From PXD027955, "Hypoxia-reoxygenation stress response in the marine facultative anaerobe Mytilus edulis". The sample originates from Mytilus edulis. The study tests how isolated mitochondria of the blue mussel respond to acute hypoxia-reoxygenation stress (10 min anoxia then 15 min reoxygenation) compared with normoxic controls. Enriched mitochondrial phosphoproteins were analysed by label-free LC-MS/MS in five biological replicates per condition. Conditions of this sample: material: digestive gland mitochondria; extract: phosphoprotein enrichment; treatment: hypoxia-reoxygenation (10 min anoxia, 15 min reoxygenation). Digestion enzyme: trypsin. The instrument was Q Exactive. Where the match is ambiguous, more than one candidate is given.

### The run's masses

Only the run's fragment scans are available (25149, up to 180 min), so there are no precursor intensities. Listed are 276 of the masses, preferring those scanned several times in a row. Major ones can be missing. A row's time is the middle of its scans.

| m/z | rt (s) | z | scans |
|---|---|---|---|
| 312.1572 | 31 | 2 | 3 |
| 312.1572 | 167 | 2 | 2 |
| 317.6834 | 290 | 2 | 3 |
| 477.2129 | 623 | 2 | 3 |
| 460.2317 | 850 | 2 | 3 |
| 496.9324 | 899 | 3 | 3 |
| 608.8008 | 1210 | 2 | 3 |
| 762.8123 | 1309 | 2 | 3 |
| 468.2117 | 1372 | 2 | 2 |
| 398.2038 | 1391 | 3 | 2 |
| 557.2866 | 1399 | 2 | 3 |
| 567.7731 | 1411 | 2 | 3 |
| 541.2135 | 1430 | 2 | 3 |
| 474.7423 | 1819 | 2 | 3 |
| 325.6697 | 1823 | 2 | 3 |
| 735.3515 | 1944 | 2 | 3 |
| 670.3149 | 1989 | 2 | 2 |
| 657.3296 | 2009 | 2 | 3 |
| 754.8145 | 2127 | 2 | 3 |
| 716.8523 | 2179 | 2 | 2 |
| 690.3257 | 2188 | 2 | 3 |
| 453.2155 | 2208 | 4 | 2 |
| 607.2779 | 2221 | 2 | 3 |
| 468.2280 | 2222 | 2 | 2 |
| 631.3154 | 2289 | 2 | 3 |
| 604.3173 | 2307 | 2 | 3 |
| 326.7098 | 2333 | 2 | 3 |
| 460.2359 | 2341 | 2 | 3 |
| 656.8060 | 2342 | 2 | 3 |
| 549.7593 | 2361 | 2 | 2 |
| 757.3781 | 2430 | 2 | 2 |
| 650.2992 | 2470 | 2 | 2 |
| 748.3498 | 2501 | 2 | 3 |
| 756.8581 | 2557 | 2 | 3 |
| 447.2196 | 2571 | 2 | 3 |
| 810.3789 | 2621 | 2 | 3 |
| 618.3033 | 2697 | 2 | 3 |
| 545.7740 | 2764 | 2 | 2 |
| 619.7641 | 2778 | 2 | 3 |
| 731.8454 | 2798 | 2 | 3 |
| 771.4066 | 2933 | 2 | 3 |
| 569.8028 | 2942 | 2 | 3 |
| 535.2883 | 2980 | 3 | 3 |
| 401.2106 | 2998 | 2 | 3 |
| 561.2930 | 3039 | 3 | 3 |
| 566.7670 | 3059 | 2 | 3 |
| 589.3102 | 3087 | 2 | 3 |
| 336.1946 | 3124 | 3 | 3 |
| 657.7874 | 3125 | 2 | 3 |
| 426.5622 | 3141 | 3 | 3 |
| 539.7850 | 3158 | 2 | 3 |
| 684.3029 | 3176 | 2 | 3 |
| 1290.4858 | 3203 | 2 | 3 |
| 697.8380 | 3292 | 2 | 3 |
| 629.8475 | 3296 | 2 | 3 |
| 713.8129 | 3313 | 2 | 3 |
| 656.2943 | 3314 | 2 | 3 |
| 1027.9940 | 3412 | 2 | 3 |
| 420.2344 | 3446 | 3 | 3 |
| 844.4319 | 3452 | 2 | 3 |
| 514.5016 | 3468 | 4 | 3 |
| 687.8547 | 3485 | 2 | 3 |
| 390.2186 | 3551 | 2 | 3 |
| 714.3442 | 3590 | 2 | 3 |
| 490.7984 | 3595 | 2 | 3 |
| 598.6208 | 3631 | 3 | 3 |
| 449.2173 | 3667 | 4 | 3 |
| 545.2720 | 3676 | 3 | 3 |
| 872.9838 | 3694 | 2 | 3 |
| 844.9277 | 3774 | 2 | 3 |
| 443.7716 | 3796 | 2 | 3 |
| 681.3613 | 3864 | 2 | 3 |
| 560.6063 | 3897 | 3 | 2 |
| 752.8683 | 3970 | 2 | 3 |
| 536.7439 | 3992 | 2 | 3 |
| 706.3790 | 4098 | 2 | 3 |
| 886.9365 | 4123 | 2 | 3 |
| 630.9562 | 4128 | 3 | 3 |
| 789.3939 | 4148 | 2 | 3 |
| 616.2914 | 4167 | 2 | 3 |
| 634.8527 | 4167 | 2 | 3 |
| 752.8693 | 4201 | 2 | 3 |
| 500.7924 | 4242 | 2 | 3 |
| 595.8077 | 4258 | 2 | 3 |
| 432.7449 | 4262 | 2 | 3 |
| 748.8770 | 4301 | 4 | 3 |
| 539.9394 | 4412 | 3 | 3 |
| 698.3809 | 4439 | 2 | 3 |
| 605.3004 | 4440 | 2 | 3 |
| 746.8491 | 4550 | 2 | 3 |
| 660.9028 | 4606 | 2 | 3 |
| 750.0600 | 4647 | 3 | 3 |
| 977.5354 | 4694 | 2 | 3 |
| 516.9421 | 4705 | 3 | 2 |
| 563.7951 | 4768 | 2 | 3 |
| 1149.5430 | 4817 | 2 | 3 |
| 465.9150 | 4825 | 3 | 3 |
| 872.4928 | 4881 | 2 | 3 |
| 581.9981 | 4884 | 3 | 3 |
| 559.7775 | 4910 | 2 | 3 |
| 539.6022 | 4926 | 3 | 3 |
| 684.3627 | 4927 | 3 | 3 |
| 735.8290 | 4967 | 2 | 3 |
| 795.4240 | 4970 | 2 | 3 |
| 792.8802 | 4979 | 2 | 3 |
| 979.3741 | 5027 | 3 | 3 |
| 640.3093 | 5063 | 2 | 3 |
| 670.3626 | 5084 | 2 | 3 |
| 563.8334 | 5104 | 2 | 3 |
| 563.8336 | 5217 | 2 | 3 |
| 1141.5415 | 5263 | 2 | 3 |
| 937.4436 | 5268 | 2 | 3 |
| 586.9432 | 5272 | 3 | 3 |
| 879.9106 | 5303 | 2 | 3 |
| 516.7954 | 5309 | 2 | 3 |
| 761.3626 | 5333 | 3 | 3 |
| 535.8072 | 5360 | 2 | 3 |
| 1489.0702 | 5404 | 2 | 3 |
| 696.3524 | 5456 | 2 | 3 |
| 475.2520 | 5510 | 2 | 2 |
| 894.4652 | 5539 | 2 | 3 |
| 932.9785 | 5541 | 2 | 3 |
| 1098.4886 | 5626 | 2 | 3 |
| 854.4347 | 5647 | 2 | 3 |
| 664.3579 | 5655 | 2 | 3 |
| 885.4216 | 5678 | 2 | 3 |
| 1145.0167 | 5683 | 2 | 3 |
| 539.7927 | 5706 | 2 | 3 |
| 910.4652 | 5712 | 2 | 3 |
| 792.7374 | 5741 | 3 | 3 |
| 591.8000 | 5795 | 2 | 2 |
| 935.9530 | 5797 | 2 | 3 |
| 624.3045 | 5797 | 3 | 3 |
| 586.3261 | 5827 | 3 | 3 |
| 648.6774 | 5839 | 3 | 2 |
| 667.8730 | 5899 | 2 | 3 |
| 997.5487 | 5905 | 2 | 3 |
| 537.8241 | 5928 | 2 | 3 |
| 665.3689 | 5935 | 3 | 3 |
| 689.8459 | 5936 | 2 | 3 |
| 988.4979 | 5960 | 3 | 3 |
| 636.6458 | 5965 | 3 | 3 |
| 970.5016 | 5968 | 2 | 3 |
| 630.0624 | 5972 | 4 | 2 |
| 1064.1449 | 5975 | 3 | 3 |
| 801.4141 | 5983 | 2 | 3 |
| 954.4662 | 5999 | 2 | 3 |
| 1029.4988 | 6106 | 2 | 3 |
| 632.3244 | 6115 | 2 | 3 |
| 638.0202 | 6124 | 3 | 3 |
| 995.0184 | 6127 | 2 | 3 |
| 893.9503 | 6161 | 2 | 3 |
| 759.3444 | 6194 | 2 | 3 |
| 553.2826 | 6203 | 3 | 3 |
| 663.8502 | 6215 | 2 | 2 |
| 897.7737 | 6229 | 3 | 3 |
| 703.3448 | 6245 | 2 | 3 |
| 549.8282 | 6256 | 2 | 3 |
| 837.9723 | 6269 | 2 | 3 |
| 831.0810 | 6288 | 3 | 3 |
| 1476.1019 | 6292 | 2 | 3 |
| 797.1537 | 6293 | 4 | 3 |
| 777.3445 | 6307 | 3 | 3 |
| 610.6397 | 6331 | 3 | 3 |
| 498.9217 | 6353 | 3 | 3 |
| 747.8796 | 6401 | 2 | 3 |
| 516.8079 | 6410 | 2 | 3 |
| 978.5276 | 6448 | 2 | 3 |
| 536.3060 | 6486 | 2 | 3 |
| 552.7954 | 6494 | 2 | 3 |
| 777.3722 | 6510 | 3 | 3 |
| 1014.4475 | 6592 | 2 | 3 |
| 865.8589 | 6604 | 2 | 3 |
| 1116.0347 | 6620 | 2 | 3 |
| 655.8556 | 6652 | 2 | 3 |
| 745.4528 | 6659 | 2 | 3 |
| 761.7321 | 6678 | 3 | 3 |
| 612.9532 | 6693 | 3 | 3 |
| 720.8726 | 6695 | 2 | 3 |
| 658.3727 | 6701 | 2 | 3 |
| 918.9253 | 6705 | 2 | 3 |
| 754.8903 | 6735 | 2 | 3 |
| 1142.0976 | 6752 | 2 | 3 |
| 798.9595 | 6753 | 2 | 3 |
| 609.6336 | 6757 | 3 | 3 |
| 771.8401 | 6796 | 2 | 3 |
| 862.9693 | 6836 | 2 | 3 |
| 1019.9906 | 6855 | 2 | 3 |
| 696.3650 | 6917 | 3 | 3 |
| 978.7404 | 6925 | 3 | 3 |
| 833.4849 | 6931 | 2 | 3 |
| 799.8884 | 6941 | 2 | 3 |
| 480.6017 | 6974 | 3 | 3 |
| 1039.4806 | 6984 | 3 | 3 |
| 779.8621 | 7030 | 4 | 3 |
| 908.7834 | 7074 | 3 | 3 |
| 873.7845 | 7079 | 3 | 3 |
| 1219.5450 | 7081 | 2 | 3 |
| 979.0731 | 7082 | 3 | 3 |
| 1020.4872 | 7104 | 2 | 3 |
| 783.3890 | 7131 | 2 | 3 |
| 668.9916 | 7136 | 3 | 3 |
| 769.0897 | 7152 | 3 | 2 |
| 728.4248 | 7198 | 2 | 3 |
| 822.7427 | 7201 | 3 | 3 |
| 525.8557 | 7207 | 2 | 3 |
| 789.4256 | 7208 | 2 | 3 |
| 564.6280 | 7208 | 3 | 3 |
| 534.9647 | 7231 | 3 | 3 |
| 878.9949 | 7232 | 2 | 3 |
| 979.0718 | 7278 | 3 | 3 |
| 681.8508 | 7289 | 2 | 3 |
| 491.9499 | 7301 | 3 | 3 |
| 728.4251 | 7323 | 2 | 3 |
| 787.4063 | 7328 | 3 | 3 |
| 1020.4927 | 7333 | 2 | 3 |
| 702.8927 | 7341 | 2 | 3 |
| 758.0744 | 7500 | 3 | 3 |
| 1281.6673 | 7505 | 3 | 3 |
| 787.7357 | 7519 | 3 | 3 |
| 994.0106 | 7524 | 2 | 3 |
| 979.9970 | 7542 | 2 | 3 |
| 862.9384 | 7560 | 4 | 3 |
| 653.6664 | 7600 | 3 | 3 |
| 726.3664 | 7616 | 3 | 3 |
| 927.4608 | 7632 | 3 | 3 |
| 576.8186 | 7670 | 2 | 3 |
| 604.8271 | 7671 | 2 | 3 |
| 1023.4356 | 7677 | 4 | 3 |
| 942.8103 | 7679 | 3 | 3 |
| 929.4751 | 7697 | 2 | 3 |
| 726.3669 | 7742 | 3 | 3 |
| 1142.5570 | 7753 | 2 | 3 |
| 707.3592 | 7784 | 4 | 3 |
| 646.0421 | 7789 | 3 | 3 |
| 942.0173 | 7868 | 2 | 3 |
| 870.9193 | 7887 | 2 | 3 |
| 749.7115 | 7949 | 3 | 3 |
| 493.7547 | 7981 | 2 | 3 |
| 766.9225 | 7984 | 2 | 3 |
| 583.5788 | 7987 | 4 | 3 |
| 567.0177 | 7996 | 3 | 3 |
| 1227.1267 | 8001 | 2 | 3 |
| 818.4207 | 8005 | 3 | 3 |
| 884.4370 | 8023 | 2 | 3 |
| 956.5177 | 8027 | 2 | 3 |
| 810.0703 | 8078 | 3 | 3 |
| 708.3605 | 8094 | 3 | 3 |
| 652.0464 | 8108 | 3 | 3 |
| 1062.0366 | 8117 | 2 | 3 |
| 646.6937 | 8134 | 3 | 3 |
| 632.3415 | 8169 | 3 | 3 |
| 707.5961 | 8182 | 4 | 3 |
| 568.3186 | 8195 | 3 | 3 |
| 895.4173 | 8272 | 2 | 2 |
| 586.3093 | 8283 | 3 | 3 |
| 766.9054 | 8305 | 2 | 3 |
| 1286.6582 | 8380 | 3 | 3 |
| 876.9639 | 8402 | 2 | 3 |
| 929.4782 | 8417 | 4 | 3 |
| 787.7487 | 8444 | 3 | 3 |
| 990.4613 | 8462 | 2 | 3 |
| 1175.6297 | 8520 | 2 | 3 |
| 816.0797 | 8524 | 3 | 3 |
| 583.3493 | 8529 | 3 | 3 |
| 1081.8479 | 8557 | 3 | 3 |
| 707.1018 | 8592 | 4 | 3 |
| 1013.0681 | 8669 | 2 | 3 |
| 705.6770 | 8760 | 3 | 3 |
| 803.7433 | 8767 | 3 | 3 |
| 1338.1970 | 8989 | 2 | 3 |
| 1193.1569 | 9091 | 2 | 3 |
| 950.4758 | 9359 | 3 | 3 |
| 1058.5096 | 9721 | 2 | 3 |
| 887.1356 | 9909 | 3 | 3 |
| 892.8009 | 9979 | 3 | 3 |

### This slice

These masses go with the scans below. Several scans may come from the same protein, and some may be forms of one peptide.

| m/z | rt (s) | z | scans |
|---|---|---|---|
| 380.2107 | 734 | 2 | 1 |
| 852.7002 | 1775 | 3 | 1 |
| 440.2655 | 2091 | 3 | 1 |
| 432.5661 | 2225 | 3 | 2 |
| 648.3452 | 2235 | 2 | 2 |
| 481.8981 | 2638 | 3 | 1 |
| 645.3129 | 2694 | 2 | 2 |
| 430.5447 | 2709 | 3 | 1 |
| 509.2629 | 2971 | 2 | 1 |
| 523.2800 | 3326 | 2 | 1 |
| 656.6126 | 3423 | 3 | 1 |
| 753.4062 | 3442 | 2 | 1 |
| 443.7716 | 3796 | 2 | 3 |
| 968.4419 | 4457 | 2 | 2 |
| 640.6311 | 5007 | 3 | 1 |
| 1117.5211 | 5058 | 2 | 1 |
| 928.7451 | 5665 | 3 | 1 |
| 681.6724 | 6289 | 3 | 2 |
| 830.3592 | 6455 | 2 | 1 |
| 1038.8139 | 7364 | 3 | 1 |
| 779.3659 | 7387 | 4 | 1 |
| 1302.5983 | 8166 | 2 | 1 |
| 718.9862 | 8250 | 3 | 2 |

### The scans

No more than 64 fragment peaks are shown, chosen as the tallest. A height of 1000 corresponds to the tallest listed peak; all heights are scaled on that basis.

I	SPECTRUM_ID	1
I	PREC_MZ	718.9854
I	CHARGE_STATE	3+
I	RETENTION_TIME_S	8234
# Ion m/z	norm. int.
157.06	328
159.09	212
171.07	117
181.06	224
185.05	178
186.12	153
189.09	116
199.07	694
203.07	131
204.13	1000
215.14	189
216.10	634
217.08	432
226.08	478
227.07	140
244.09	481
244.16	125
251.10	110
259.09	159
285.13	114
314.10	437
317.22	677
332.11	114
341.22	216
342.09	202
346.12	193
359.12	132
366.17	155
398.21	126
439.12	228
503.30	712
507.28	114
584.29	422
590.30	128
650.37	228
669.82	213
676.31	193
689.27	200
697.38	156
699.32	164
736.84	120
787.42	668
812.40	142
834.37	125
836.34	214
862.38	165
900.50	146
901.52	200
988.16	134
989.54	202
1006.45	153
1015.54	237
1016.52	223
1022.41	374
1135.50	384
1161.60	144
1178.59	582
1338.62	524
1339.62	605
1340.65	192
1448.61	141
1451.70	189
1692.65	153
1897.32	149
Match: NEDSEELC(+57.02)YDLHFWIGK
P(correct): 99%
Competing matches: none in contention
Peak annotations: 159.09 -> imm W; 185.05 -> DS-18 internal; 186.12 -> y2-18; 189.09 -> SE-28 internal; 199.07 -> SE-18 internal; 203.07 -> DS internal; 204.13 -> y2; 216.10 -> a2; 217.08 -> SE internal; 226.08 -> b2-18; 227.07 -> b2-17; 244.09 -> b2; 259.09 -> EE internal; 285.13 -> HF internal; 314.10 -> EDS-18 internal; 317.22 -> y3; 332.11 -> EDS internal; 342.09 -> b3-17; 346.12 -> SEE internal; 359.12 -> b3; 398.21 -> LHF internal; 439.12 -> C(+57.02)YD internal; 503.30 -> y4; 584.29 -> LHFW internal; 650.37 -> y5; 669.82 -> y10(2+); 787.42 -> y6; 900.50 -> y7; 1015.54 -> y8; 1178.59 -> y9; 1338.62 -> y10; 1339.62 -> y10 13C; 1451.70 -> y11

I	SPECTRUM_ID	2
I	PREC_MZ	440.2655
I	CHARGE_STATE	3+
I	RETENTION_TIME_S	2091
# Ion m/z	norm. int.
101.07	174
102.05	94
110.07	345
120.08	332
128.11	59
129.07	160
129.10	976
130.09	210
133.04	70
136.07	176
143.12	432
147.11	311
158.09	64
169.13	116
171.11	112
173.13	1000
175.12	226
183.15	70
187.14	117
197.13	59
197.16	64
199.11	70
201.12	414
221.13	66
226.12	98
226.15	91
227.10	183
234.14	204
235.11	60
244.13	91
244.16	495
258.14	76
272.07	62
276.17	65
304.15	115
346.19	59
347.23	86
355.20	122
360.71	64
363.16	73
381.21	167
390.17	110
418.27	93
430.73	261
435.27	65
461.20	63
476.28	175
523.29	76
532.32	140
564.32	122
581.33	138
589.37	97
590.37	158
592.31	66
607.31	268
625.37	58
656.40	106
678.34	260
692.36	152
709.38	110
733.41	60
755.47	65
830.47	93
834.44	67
Match: KLGAGHVGIIEPK
P(correct): 90%
Competing matches: none in contention
Peak annotations: 102.05 -> imm E; 110.07 -> imm H; 129.10 -> y1-18; 130.09 -> y1-17; 147.11 -> y1; 226.15 -> y2-18; 244.16 -> y2; 355.20 -> y3-18; 360.71 -> b8(2+); 564.32 -> b6; 656.40 -> y6

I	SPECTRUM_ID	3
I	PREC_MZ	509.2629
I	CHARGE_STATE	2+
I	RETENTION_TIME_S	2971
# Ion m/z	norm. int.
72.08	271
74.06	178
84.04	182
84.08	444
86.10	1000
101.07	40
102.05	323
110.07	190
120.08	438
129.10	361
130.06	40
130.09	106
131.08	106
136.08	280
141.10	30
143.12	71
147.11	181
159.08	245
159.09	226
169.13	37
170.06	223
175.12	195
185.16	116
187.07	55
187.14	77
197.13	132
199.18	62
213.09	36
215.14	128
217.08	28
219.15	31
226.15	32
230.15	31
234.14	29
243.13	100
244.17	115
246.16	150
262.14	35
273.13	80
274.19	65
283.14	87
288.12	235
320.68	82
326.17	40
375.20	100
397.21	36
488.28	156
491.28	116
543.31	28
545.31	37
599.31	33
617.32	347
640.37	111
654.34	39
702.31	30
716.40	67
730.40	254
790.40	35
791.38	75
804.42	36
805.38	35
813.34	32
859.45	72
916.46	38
Match: TGEIEIEAR
P(correct): 99%
Competing matches: none in contention
Peak annotations: 74.06 -> a1; 84.04 -> imm E-18; 86.10 -> imm L/I; 102.05 -> imm E; 131.08 -> a2; 159.08 -> b2; 175.12 -> y1; 246.16 -> y2; 288.12 -> b3; 375.20 -> y3; 488.28 -> y4; 599.31 -> y5-18; 617.32 -> y5; 730.40 -> y6; 859.45 -> y7; 916.46 -> y8

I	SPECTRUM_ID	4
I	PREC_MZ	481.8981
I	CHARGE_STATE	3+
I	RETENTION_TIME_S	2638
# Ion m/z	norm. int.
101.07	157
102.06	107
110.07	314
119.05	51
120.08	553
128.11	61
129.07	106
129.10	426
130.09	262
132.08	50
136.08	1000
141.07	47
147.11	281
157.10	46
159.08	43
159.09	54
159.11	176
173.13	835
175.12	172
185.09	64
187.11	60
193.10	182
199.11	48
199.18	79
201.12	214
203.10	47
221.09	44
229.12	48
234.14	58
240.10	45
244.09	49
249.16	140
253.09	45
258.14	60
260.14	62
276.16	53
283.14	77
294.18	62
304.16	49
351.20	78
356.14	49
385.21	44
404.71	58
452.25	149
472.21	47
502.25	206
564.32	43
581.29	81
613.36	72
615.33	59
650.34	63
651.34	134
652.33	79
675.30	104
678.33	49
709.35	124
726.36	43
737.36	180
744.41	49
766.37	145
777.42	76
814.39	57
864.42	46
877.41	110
Match: SITTM(+15.99)QGGAETGFK
P(correct): 99%
Competing matches: none in contention
Peak annotations: 101.07 -> imm Q; 102.06 -> imm E; 120.08 -> imm F; 129.10 -> y1-18; 130.09 -> y1-17; 147.11 -> y1; 173.13 -> a2; 201.12 -> b2; 294.18 -> y2; 351.20 -> y3; 385.21 -> b4-18; 452.25 -> y4; 581.29 -> y5; 652.33 -> y6; 709.35 -> y7; 766.37 -> y8; 877.41 -> y9-17

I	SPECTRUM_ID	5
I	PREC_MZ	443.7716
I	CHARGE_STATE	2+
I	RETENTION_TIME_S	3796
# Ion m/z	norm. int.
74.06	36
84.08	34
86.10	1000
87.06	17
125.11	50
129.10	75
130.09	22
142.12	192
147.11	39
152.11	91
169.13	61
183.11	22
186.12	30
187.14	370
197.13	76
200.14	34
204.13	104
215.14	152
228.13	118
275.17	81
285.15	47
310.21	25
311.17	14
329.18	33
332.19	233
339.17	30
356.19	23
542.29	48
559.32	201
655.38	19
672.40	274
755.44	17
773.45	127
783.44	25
Match: LTLNLGAGK
P(correct): 99%
Competing matches: none in contention
Peak annotations: 74.06 -> imm T; 84.08 -> imm K-17; 86.10 -> imm L/I; 87.06 -> imm N; 129.10 -> y1-18; 130.09 -> y1-17; 147.11 -> y1; 186.12 -> y2-18; 187.14 -> a2; 197.13 -> b2-18; 200.14 -> LN-28 internal; 204.13 -> y2; 215.14 -> b2; 228.13 -> LN internal; 275.17 -> y3; 285.15 -> NLG internal; 310.21 -> b3-18; 329.18 -> TLN internal; 332.19 -> y4; 356.19 -> NLGA internal; 542.29 -> y6-17; 559.32 -> y6; 655.38 -> y7-17; 672.40 -> y7; 755.44 -> y8-18; 773.45 -> y8

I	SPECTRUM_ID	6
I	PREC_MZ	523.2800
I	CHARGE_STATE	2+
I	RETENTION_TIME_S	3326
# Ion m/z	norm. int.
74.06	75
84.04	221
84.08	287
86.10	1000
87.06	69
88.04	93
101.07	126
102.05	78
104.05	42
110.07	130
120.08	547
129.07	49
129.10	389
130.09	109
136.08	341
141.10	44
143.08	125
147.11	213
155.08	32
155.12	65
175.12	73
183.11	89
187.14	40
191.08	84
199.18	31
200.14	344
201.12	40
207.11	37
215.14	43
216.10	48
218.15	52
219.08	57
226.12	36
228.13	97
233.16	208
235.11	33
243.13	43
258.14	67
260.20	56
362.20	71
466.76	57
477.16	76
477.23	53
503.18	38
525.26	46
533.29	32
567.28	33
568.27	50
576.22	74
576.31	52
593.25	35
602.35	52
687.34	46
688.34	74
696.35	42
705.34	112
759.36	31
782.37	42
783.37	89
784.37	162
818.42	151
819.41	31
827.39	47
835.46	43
Match: NLIEVNTDK
P(correct): 99%
Competing matches: none in contention
Peak annotations: 74.06 -> imm T; 84.04 -> imm E-18; 84.08 -> imm K-17; 86.10 -> imm L/I; 87.06 -> a1; 88.04 -> imm D; 102.05 -> imm E; 129.10 -> y1-18; 130.09 -> y1-17; 147.11 -> y1; 200.14 -> a2; 228.13 -> b2; 477.23 -> y4; 705.34 -> y6; 818.42 -> y7

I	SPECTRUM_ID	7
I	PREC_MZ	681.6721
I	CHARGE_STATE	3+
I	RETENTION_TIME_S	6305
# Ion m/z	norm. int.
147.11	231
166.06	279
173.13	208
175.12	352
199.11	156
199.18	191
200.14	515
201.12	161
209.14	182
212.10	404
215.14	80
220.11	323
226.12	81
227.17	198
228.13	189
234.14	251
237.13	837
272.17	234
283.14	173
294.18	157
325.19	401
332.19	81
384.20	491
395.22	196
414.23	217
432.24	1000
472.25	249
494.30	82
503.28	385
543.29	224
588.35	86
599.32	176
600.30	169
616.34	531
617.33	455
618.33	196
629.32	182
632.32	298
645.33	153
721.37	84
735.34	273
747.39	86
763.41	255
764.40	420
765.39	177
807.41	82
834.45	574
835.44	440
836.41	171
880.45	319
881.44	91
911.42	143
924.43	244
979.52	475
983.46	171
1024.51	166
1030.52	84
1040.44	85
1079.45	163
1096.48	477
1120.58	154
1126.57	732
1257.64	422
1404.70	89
Match: KYPNIFAIGDC(+57.02)FNAPTSK
P(correct): 99%
Competing matches: none in contention
Peak annotations: 147.11 -> y1; 234.14 -> y2; 283.14 -> NAP internal; 325.19 -> PNI internal; 414.23 -> y4-18; 432.24 -> y4; 472.25 -> PNIF internal; 503.28 -> y5; 543.29 -> PNIFA internal; 588.35 -> a5; 599.32 -> b5-17; 600.30 -> y6-17; 616.34 -> b5; 617.33 -> y6; 763.41 -> b6; 764.40 -> y7; 834.45 -> b7; 924.43 -> y8; 1079.45 -> y10-17; 1096.48 -> y10

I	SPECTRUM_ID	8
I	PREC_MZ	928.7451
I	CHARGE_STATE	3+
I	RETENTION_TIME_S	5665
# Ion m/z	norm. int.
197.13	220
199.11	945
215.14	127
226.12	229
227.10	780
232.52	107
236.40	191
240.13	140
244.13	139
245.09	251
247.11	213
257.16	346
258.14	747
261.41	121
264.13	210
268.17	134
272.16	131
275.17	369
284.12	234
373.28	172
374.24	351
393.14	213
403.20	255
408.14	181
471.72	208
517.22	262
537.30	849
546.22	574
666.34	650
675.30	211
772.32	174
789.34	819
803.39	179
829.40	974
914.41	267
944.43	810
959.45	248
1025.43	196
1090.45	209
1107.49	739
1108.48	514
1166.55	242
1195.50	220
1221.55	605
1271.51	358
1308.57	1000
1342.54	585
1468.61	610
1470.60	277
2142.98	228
Match: GLPEGFDKDPM(+15.99)LC(+57.02)SNYDYEYVQK
P(correct): 99%
Competing matches: none in contention
Peak annotations: 199.11 -> PE-28 internal; 227.10 -> PE internal; 244.13 -> DK internal; 245.09 -> PM(+15.99) internal; 257.16 -> y2-18; 258.14 -> y2-17; 268.17 -> b3; 275.17 -> y2; 284.12 -> PEG internal; 374.24 -> y3; 393.14 -> NYD internal; 408.14 -> DYE internal; 537.30 -> y4; 546.22 -> PEGFD internal; 666.34 -> y5; 829.40 -> y6; 944.43 -> y7; 959.45 -> b9; 1090.45 -> y8-17; 1107.49 -> y8; 1221.55 -> y9; 1308.57 -> y10; 1468.61 -> y11

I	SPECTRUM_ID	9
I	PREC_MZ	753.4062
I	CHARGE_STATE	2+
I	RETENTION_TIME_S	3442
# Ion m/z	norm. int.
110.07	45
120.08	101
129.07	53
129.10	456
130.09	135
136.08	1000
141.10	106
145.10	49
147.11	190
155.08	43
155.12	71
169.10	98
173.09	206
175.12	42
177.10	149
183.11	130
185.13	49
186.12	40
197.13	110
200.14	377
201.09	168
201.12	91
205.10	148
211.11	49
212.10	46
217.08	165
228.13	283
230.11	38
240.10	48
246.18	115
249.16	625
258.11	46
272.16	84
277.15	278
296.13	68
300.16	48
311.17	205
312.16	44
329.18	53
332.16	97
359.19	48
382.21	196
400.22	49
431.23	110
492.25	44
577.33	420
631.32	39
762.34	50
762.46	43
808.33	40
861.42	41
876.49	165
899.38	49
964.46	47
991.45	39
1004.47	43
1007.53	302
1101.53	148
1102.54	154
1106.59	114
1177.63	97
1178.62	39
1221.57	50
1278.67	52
Match: NLTAVMNGKPAYVK
P(correct): 90%
Competing matches: none in contention
Peak annotations: 129.10 -> y1-18; 130.09 -> y1-17; 136.08 -> imm Y; 141.10 -> PA-28 internal; 145.10 -> TA-28 internal; 147.11 -> y1; 155.08 -> TA-18 internal; 169.10 -> PA internal; 173.09 -> TA internal; 186.12 -> GK internal; 200.14 -> a2; 211.11 -> b2-17; 228.13 -> b2; 246.18 -> y2; 272.16 -> TAV internal; 311.17 -> b3-18; 312.16 -> b3-17; 329.18 -> b3; 332.16 -> PAY internal; 382.21 -> b4-18; 400.22 -> b4; 431.23 -> PAYV internal; 577.33 -> y5; 631.32 -> y12-17(2+); 762.46 -> y7; 876.49 -> y8; 1007.53 -> y9; 1106.59 -> y10; 1177.63 -> y11; 1278.67 -> y12

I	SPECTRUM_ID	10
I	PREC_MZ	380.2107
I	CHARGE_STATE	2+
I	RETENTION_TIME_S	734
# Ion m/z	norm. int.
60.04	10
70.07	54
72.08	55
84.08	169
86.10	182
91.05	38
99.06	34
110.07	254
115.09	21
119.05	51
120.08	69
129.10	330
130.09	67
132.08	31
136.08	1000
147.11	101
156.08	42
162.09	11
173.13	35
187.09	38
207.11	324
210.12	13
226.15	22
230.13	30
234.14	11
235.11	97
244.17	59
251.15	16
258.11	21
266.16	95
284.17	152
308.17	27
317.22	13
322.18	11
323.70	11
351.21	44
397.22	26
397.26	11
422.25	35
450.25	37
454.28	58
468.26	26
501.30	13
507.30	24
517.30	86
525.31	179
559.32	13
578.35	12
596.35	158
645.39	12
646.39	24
Match: YAAGLHK
P(correct): 99%
Competing matches: none in contention
Peak annotations: 84.08 -> imm K-17; 86.10 -> imm L/I; 110.07 -> imm H; 129.10 -> y1-18; 130.09 -> y1-17; 136.08 -> imm Y; 147.11 -> y1; 207.11 -> a2; 235.11 -> b2; 251.15 -> LH internal; 266.16 -> y2-18; 284.17 -> y2; 308.17 -> GLH internal; 454.28 -> y4; 525.31 -> y5; 596.35 -> y6

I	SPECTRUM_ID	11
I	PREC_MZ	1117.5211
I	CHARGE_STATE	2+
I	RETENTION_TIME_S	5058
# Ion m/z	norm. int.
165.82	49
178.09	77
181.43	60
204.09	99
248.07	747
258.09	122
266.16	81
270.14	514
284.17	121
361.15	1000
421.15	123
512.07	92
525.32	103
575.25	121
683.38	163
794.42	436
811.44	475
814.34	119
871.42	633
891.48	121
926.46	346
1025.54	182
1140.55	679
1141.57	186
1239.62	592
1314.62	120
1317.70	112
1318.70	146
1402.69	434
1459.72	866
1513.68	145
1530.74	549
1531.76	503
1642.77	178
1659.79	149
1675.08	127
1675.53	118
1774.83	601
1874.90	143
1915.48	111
Match: SC(+57.02)LVDEAGYVDVDQGTLQHK
P(correct): 99%
Competing matches: none in contention
Peak annotations: 248.07 -> b2; 266.16 -> y2-18; 284.17 -> y2; 361.15 -> b3; 525.32 -> y4; 575.25 -> b5; 683.38 -> y6; 794.42 -> y7-17; 811.44 -> y7; 814.34 -> b8-18; 926.46 -> y8; 1025.54 -> y9; 1140.55 -> y10; 1239.62 -> y11; 1402.69 -> y12; 1459.72 -> y13; 1530.74 -> y14; 1642.77 -> y15-17; 1659.79 -> y15; 1774.83 -> y16

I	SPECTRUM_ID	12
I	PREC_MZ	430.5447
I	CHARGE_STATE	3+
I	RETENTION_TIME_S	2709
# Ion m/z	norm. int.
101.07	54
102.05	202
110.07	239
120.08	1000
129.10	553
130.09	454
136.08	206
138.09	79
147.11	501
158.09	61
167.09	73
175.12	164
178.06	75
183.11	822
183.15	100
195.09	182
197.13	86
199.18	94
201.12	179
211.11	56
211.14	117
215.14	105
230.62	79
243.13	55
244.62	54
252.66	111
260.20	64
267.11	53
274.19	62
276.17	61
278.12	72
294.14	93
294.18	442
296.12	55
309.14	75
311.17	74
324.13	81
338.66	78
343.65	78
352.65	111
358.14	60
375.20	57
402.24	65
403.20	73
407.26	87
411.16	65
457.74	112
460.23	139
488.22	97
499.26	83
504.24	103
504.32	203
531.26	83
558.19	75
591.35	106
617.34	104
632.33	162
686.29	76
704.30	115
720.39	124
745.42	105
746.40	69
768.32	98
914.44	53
Match: EVM(+15.99)GHESPLFK
P(correct): 99%
Competing matches: none in contention
Peak annotations: 102.05 -> a1; 110.07 -> imm H; 120.08 -> imm F; 129.10 -> y1-18; 130.09 -> y1-17; 147.11 -> y1; 167.09 -> GH-28 internal; 183.15 -> PL-28 internal; 195.09 -> GH internal; 201.12 -> a2; 211.11 -> b2-18; 211.14 -> PL internal; 252.66 -> y4(2+); 267.11 -> HE internal; 276.17 -> y2-18; 294.18 -> y2; 324.13 -> GHE internal; 358.14 -> b3-18; 407.26 -> y3; 411.16 -> GHES internal; 457.74 -> y8(2+); 499.26 -> y9-64(2+); 504.32 -> y4; 531.26 -> y9(2+); 591.35 -> y5; 720.39 -> y6

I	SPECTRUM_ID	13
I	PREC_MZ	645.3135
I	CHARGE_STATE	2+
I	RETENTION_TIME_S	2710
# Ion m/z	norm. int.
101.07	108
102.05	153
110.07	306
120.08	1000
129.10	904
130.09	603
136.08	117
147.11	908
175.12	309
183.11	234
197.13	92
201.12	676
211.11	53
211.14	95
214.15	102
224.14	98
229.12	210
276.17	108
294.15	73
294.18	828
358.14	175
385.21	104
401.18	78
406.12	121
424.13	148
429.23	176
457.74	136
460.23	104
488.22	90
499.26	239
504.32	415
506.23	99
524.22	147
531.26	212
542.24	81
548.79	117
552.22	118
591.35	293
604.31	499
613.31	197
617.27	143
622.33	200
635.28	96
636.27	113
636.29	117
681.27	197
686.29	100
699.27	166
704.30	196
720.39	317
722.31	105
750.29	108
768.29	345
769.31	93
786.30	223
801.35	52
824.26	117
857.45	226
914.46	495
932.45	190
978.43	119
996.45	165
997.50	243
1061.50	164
The same neutral mass as scan 12, at another charge and at about the same time. Shared peaks include that scan's y1, y2, y4, y5, y6, y8(2+) and y9(2+).
Match: EVM(+15.99)GHESPLFK
P(correct): 99%
Competing matches: none in contention
Peak annotations: 102.05 -> a1; 110.07 -> imm H; 120.08 -> imm F; 129.10 -> y1-18; 130.09 -> y1-17; 147.11 -> y1; 201.12 -> a2; 211.11 -> b2-18; 211.14 -> PL internal; 229.12 -> b2; 276.17 -> y2-18; 294.18 -> y2; 358.14 -> b3-18; 429.23 -> y7(2+); 457.74 -> y8(2+); 499.26 -> y9-64(2+); 504.32 -> y4; 506.23 -> b5-64; 531.26 -> y9(2+); 552.22 -> b5-18; 591.35 -> y5; 613.31 -> precursor-64(2+); 635.28 -> b6-64; 681.27 -> b6-18; 699.27 -> b6; 720.39 -> y6; 722.31 -> b7-64; 768.29 -> b7-18; 786.30 -> b7; 857.45 -> y7; 914.46 -> y8; 932.45 -> b9-64; 978.43 -> b9-18; 996.45 -> b9; 997.50 -> y9-64; 1061.50 -> y9

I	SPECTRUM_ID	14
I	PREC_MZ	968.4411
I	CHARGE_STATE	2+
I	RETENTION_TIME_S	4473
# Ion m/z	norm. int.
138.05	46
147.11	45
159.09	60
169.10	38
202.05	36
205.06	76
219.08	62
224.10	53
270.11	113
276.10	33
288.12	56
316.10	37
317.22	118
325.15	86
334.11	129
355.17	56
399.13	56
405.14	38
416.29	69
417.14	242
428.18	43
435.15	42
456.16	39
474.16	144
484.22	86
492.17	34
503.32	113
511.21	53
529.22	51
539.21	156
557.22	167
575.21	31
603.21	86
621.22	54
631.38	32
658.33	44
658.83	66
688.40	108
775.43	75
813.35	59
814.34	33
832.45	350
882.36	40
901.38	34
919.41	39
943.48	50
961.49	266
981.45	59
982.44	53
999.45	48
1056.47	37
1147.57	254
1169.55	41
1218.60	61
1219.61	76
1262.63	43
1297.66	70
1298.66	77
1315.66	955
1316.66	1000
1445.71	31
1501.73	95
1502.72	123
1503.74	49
Match: ESAM(+15.99)GEPAWEGSGQSVGLK
P(correct): 99%
Competing matches: none in contention
Peak annotations: 147.11 -> y1; 159.09 -> imm W; 169.10 -> PA internal; 205.06 -> M(+15.99)G internal; 219.08 -> AM(+15.99) internal; 270.11 -> b3-18; 276.10 -> AM(+15.99)G internal; 288.12 -> b3; 316.10 -> M(+15.99)GE-18 internal; 317.22 -> y3; 334.11 -> M(+15.99)GE internal; 355.17 -> PAW internal; 405.14 -> AM(+15.99)GE internal; 416.29 -> y4; 417.14 -> b4-18; 428.18 -> b5-64; 435.15 -> b4; 474.16 -> b5-18; 484.22 -> EPAW internal; 492.17 -> b5; 503.32 -> y5; 557.22 -> b6-64; 603.21 -> b6-18; 621.22 -> b6; 631.38 -> y6; 658.33 -> y13(2+); 658.83 -> y13(2+) 13C; 688.40 -> y7; 775.43 -> y8; 832.45 -> y9; 943.48 -> y10-18; 961.49 -> y10; 1147.57 -> y11; 1218.60 -> y12; 1315.66 -> y13; 1316.66 -> y13 13C; 1501.73 -> y15

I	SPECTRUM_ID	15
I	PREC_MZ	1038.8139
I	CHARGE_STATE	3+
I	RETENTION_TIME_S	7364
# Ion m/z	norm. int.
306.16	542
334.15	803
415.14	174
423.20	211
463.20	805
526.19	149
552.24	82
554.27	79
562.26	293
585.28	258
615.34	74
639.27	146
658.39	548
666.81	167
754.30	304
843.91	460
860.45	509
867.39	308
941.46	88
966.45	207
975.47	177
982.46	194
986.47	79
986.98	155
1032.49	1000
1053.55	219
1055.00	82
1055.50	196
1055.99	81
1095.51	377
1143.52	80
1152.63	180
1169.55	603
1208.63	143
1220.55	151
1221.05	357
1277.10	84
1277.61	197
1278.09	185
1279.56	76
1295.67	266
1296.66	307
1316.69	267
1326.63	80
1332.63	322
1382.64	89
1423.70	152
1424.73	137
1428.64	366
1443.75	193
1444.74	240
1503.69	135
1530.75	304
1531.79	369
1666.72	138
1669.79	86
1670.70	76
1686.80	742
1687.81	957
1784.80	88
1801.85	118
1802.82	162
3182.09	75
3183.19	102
Match: FWEVISDEHGIDPSGIYHGDSDLQLER
P(correct): 99%
Competing matches: none in contention
Peak annotations: 306.16 -> a2; 334.15 -> b2; 423.20 -> HGID internal; 463.20 -> b3; 562.26 -> b4; 585.28 -> y10(2+); 658.39 -> y5; 666.81 -> y11(2+); 843.91 -> y15(2+); 860.45 -> y7; 975.47 -> y8; 986.47 -> y18(2+); 986.98 -> y18(2+) 13C; 1032.49 -> y9; 1055.00 -> y19(2+); 1055.50 -> y19(2+) 13C; 1143.52 -> b9; 1169.55 -> y10; 1220.55 -> y22(2+); 1221.05 -> y22(2+) 13C; 1277.10 -> y23(2+); 1277.61 -> y23(2+) 13C; 1326.63 -> y24(2+); 1332.63 -> y11; 1382.64 -> y25-17(2+); 1428.64 -> b12; 1669.79 -> y15-17; 1686.80 -> y15; 1687.81 -> y15 13C; 1784.80 -> y16-17; 1801.85 -> y16

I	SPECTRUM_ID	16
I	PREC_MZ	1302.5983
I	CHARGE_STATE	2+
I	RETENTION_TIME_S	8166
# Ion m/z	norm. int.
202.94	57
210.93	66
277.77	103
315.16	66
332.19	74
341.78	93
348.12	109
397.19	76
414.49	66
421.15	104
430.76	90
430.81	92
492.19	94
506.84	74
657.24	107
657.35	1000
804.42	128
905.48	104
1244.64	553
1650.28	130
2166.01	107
Match: C(+57.02)IM(+15.99)AEFNYDSLPLETFPIDQGK
P(correct): 90%
Competing matches: none in contention
Peak annotations: 315.16 -> y3-17; 332.19 -> y3; 348.12 -> M(+15.99)AE internal; 421.15 -> b3; 492.19 -> b4; 657.35 -> y6; 804.42 -> y7; 1244.64 -> y11; 2166.01 -> y19-18

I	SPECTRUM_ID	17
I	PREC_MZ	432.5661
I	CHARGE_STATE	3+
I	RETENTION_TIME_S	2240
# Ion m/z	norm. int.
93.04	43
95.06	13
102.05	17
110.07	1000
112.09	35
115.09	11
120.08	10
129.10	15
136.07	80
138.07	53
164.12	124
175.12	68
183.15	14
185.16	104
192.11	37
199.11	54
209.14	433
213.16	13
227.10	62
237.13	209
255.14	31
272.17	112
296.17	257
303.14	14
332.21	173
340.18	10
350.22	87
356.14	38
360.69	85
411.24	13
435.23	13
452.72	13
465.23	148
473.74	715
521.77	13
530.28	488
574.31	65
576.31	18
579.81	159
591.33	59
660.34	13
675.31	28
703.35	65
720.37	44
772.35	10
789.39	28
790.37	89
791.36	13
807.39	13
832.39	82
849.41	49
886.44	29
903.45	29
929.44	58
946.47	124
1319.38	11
Match: HVLPEEYRPR
P(correct): 99%
Competing matches: none in contention
Peak annotations: 102.05 -> imm E; 110.07 -> imm H; 112.09 -> imm R-17; 136.07 -> imm Y; 175.12 -> y1; 185.16 -> VL-28 internal; 199.11 -> PE-28 internal; 209.14 -> a2; 213.16 -> VL internal; 227.10 -> PE internal; 237.13 -> b2; 255.14 -> y2-17; 272.17 -> y2; 296.17 -> y4(2+); 332.21 -> b3-18; 340.18 -> LPE internal; 350.22 -> b3; 356.14 -> PEE internal; 360.69 -> y5(2+); 411.24 -> y3-17; 465.23 -> y7-17(2+); 473.74 -> y7(2+); 521.77 -> y8-17(2+); 530.28 -> y8(2+); 574.31 -> y4-17; 576.31 -> b5; 579.81 -> y9(2+); 591.33 -> y4; 675.31 -> PEEYR internal; 703.35 -> y5-17; 720.37 -> y5; 832.39 -> y6-17; 849.41 -> y6; 929.44 -> y7-17; 946.47 -> y7

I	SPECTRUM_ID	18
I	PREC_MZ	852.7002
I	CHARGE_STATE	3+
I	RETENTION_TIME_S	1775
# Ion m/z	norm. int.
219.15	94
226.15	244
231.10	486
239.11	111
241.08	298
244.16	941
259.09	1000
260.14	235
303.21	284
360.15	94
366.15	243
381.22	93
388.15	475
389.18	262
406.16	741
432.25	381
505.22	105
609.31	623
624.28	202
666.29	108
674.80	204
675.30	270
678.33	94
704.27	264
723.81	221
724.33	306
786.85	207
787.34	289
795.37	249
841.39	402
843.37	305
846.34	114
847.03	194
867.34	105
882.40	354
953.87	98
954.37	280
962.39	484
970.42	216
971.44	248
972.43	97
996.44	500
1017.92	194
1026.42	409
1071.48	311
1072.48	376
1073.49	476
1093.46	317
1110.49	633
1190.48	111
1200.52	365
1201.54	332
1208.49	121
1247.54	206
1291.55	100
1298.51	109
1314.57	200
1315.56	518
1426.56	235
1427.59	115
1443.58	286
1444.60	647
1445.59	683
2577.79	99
Match: EEFVKTDDEDTHNNSADGGNHPK
P(correct): 99%
Competing matches: none in contention
Peak annotations: 226.15 -> y2-18; 231.10 -> a2; 239.11 -> TH internal; 241.08 -> b2-18; 244.16 -> y2; 259.09 -> b2; 366.15 -> HNN internal; 381.22 -> y3; 388.15 -> b3-18; 389.18 -> y8-18(2+); 406.16 -> b3; 505.22 -> b4; 609.31 -> y6; 624.28 -> y12(2+); 666.29 -> y13-17(2+); 674.80 -> y13(2+); 675.30 -> y13(2+) 13C; 723.81 -> b12(2+); 724.33 -> y7; 795.37 -> y8; 847.03 -> precursor-17(3+); 882.40 -> y9; 953.87 -> y18-17(2+); 962.39 -> y18(2+); 996.44 -> y10; 1017.92 -> y19-17(2+); 1026.42 -> y19(2+); 1093.46 -> b9; 1110.49 -> y11; 1190.48 -> b10-18; 1208.49 -> b10; 1247.54 -> y12; 1291.55 -> b11-18; 1445.59 -> y14-18

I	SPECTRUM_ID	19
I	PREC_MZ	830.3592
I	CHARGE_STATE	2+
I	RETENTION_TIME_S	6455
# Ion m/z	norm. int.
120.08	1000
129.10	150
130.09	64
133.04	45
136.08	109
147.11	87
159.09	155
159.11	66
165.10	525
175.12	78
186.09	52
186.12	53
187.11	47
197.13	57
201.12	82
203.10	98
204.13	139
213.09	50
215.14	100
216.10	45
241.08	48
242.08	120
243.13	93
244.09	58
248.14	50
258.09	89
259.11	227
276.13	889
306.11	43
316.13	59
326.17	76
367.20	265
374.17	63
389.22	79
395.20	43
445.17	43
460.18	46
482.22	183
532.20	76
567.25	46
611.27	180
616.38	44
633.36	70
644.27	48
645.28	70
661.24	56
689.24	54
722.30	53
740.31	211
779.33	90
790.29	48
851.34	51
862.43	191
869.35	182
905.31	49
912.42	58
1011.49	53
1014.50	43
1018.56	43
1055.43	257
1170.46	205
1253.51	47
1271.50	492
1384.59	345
Match: FQITDWEEEDYGK
P(correct): 99%
Competing matches: none in contention
Peak annotations: 120.08 -> imm F; 129.10 -> y1-18; 130.09 -> y1-17; 136.08 -> imm Y; 147.11 -> y1; 159.09 -> imm W; 186.12 -> y2-18; 187.11 -> y2-17; 197.13 -> IT-18 internal; 204.13 -> y2; 215.14 -> IT internal; 248.14 -> a2; 259.11 -> b2-17; 276.13 -> b2; 316.13 -> WE internal; 367.20 -> y3; 389.22 -> b3; 445.17 -> WEE internal; 482.22 -> y4; 532.20 -> TDWE internal; 611.27 -> y5; 722.30 -> y6-18; 740.31 -> y6; 851.34 -> y7-18; 869.35 -> y7; 1055.43 -> y8; 1170.46 -> y9; 1271.50 -> y10; 1384.59 -> y11

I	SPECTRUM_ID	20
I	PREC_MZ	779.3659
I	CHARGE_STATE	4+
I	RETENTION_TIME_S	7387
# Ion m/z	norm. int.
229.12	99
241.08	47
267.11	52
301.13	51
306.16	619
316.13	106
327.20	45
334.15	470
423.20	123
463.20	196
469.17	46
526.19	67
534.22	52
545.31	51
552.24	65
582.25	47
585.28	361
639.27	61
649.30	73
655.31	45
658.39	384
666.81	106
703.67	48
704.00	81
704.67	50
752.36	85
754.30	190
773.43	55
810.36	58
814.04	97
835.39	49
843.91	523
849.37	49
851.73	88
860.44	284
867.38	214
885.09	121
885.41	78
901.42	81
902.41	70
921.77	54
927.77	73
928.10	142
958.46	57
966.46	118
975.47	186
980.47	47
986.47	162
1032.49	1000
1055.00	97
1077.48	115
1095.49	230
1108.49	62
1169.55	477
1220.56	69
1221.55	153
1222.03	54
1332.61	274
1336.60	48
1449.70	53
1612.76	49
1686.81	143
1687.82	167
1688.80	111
Same neutral mass as scan 15, at another charge and at about the same time. The peaks in common include scan 15's y10(2+), y11, y11(2+), y15, y15(2+), y18(2+), y19(2+) and y22(2+).
Match: FWEVISDEHGIDPSGIYHGDSDLQLER
P(correct): 99%
Competing matches: none in contention
Peak annotations: 229.12 -> EV internal; 267.11 -> EH internal; 301.13 -> YH internal; 306.16 -> a2; 334.15 -> b2; 423.20 -> HGID internal; 463.20 -> b3; 469.17 -> SDEH internal; 545.31 -> y4; 585.28 -> y10(2+); 658.39 -> y5; 666.81 -> y11(2+); 703.67 -> y19(3+); 704.00 -> y19(3+) 13C; 814.04 -> y22(3+); 843.91 -> y15(2+); 851.73 -> y23(3+); 860.44 -> y7; 901.42 -> y16(2+); 927.77 -> y25(3+); 928.10 -> y25(3+) 13C; 975.47 -> y8; 986.47 -> y18(2+); 1032.49 -> y9; 1055.00 -> y19(2+); 1169.55 -> y10; 1220.56 -> y22(2+); 1332.61 -> y11; 1686.81 -> y15; 1687.82 -> y15 13C

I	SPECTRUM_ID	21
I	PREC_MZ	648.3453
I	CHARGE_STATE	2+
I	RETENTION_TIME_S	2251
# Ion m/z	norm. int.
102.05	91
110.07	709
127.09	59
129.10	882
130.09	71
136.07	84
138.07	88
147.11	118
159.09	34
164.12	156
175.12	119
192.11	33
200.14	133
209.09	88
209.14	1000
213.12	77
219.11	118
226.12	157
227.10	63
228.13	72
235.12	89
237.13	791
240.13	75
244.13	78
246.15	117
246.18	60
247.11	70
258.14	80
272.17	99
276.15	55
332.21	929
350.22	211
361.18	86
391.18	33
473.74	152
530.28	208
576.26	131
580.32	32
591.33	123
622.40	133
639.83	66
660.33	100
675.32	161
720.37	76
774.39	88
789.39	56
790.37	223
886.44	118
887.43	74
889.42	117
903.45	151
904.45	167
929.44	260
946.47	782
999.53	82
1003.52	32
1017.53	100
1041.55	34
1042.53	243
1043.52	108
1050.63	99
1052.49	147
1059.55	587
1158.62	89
The same neutral mass as scan 17, at another charge and at about the same time. Shared peaks include scan 17's b3, y1, y2, y4, y5, y7, y7(2+) and y8(2+).
Match: HVLPEEYRPR
P(correct): 99%
Competing matches: none in contention
Peak annotations: 102.05 -> imm E; 110.07 -> imm H; 136.07 -> imm Y; 175.12 -> y1; 209.09 -> PE-18 internal; 209.14 -> a2; 227.10 -> PE internal; 237.13 -> b2; 272.17 -> y2; 332.21 -> b3-18; 350.22 -> b3; 473.74 -> y7(2+); 530.28 -> y8(2+); 591.33 -> y4; 639.83 -> precursor-17(2+); 720.37 -> y5; 929.44 -> y7-17; 946.47 -> y7; 1041.55 -> y8-18; 1042.53 -> y8-17; 1059.55 -> y8; 1158.62 -> y9

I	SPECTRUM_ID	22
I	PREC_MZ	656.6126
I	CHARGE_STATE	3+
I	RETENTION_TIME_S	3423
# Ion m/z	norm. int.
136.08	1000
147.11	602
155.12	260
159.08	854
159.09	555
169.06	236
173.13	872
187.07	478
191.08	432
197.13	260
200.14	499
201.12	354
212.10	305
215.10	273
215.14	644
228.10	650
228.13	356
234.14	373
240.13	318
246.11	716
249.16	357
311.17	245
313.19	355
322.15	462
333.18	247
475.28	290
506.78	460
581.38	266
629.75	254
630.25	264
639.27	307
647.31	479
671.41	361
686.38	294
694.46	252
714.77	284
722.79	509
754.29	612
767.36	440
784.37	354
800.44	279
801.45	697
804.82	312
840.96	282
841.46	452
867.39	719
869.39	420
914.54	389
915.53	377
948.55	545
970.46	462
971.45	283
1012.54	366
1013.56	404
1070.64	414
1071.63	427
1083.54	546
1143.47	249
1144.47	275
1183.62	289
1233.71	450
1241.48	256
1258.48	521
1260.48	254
Match: TGSIYWDDEDHNNANSK selected as M+2
P(correct): 99%
Competing matches: none in contention
Peak annotations: 136.08 -> imm Y; 147.11 -> y1; 159.08 -> b2; 159.09 -> imm W; 228.10 -> b3-18; 234.14 -> y2; 246.11 -> b3; 629.75 -> y11(2+); 630.25 -> y11(2+) 13C; 647.31 -> y6; 722.79 -> y12(2+); 784.37 -> y7; 1143.47 -> y10; 1241.48 -> y11-17; 1258.48 -> y11

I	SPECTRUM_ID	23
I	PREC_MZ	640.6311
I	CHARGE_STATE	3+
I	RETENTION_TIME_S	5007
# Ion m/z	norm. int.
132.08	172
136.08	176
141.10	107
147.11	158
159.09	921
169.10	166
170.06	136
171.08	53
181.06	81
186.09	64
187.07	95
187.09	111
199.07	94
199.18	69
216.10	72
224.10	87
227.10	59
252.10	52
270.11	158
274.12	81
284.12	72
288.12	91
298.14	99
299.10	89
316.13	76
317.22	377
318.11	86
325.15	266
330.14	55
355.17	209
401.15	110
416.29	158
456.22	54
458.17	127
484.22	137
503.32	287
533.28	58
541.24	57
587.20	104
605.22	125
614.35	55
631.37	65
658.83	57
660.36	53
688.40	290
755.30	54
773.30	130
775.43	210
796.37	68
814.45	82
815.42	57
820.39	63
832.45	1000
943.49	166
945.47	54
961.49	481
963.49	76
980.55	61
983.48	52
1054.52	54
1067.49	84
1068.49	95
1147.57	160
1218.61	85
Relative to scan 14, the neutral mass is about 16.00 Da lighter. Recurring here: that scan's y5, y6, y7, y8, y9, y10, y11 and y12. Moved by the same mass: that scan's b6 to 605.22.
Match: ESAMGEPAWEGSGQSVGLK
P(correct): 99%
Competing matches: none in contention
Peak annotations: 141.10 -> PA-28 internal; 147.11 -> y1; 159.09 -> imm W; 169.10 -> PA internal; 186.09 -> GQ internal; 187.07 -> GE internal; 199.07 -> b2-18; 227.10 -> EP internal; 270.11 -> b3-18; 284.12 -> GEP internal; 288.12 -> b3; 298.14 -> EPA internal; 316.13 -> WE internal; 317.22 -> y3; 318.11 -> MGE internal; 330.14 -> GSGQ internal; 355.17 -> PAW internal; 401.15 -> b4-18; 416.29 -> y4; 458.17 -> b5-18; 484.22 -> EPAW internal; 503.32 -> y5; 541.24 -> PAWEG internal; 605.22 -> b6; 614.35 -> y6-17; 631.37 -> y6; 688.40 -> y7; 755.30 -> b8-18; 775.43 -> y8; 815.42 -> y9-17; 832.45 -> y9; 943.49 -> y10-18; 961.49 -> y10; 1147.57 -> y11; 1218.61 -> y12

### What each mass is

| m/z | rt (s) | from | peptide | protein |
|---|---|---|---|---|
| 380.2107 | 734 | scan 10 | YAAGLHK | SQOR (A0A8S3T3V0) |
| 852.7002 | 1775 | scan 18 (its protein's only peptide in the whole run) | EEFVKTDDEDTHNNSADGGNHPK | Chitin-binding type-2 domain-containing protein (A0A8S3S2R3) (rests on one peptide) |
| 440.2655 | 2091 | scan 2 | KLGAGHVGIIEPK | SQOR (A0A8S3T3V0) |
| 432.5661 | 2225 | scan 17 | HVLPEEYRPR | Actin-modulator (A0A8S3QXW2) |
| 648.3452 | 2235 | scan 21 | HVLPEEYRPR | Actin-modulator (A0A8S3QXW2) |
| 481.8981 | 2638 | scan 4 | SITTM(+15.99)QGGAETGFK | Actin-modulator (A0A8S3QXW2) |
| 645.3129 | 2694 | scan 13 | EVM(+15.99)GHESPLFK | Actin-modulator (A0A8S3QXW2) |
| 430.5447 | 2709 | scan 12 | EVM(+15.99)GHESPLFK | Actin-modulator (A0A8S3QXW2) |
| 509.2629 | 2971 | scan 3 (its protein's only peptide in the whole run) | TGEIEIEAR | DARS2 (A0A8S3TKH4) (rests on one peptide) |
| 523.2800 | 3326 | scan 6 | NLIEVNTDK | SQOR (A0A8S3T3V0) |
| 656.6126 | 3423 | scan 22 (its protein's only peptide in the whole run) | TGSIYWDDEDHNNANSK selected as M+2 | Chitin-binding type-2 domain-containing protein (A0A8S3S2R3) (rests on one peptide) |
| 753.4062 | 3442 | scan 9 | NLTAVMNGKPAYVK | SQOR (A0A8S3T3V0) |
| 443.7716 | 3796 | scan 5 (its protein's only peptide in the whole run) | LTLNLGAGK | ATP6 (rests on one peptide) |
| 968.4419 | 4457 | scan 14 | ESAM(+15.99)GEPAWEGSGQSVGLK | Actin-modulator (A0A8S3QXW2) |
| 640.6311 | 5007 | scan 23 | ESAMGEPAWEGSGQSVGLK | Actin-modulator (A0A8S3QXW2) |
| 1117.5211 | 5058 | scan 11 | SC(+57.02)LVDEAGYVDVDQGTLQHK | SQOR (A0A8S3T3V0) |
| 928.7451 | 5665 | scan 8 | GLPEGFDKDPM(+15.99)LC(+57.02)SNYDYEYVQK | SQOR (A0A8S3T3V0) |
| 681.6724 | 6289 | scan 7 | KYPNIFAIGDC(+57.02)FNAPTSK | SQOR (A0A8S3T3V0) |
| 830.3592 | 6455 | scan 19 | FQITDWEEEDYGK | Actin-modulator (A0A8S3QXW2) |
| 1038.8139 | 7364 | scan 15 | FWEVISDEHGIDPSGIYHGDSDLQLER | Tubulin beta chain (A0A8S3SMY1) |
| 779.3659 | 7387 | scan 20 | FWEVISDEHGIDPSGIYHGDSDLQLER | Tubulin beta chain (A0A8S3SMY1) |
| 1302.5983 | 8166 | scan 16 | C(+57.02)IM(+15.99)AEFNYDSLPLETFPIDQGK | SQOR (A0A8S3T3V0) |
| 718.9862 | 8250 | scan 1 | NEDSEELC(+57.02)YDLHFWIGK | Actin-modulator (A0A8S3QXW2) |

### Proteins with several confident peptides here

- Scans 1, 4, 12, 13, 14, 17, 19, 21 and 23: 6 peptides of Actin-modulator (MEDL_13851, A0A8S3QXW2). These scans cover residues 31-49, 56-68, 84-100, 130-140 and 145-168 of its 404 residues.
- Scans 2, 6, 7, 8, 9, 10, 11 and 16: 8 peptides of SQOR (MEDL_41489, A0A8S3T3V0). These scans cover residues 51-63, 142-164, 245-251, 265-273, 310-347, 362-375 and 391-412 of its 435 residues.
- Scans 18 and 22: 2 peptides of Chitin-binding type-2 domain-containing protein (MEDL_28672, A0A8S3S2R3). These scans cover residues 175-197 and 350-366 of its 459 residues.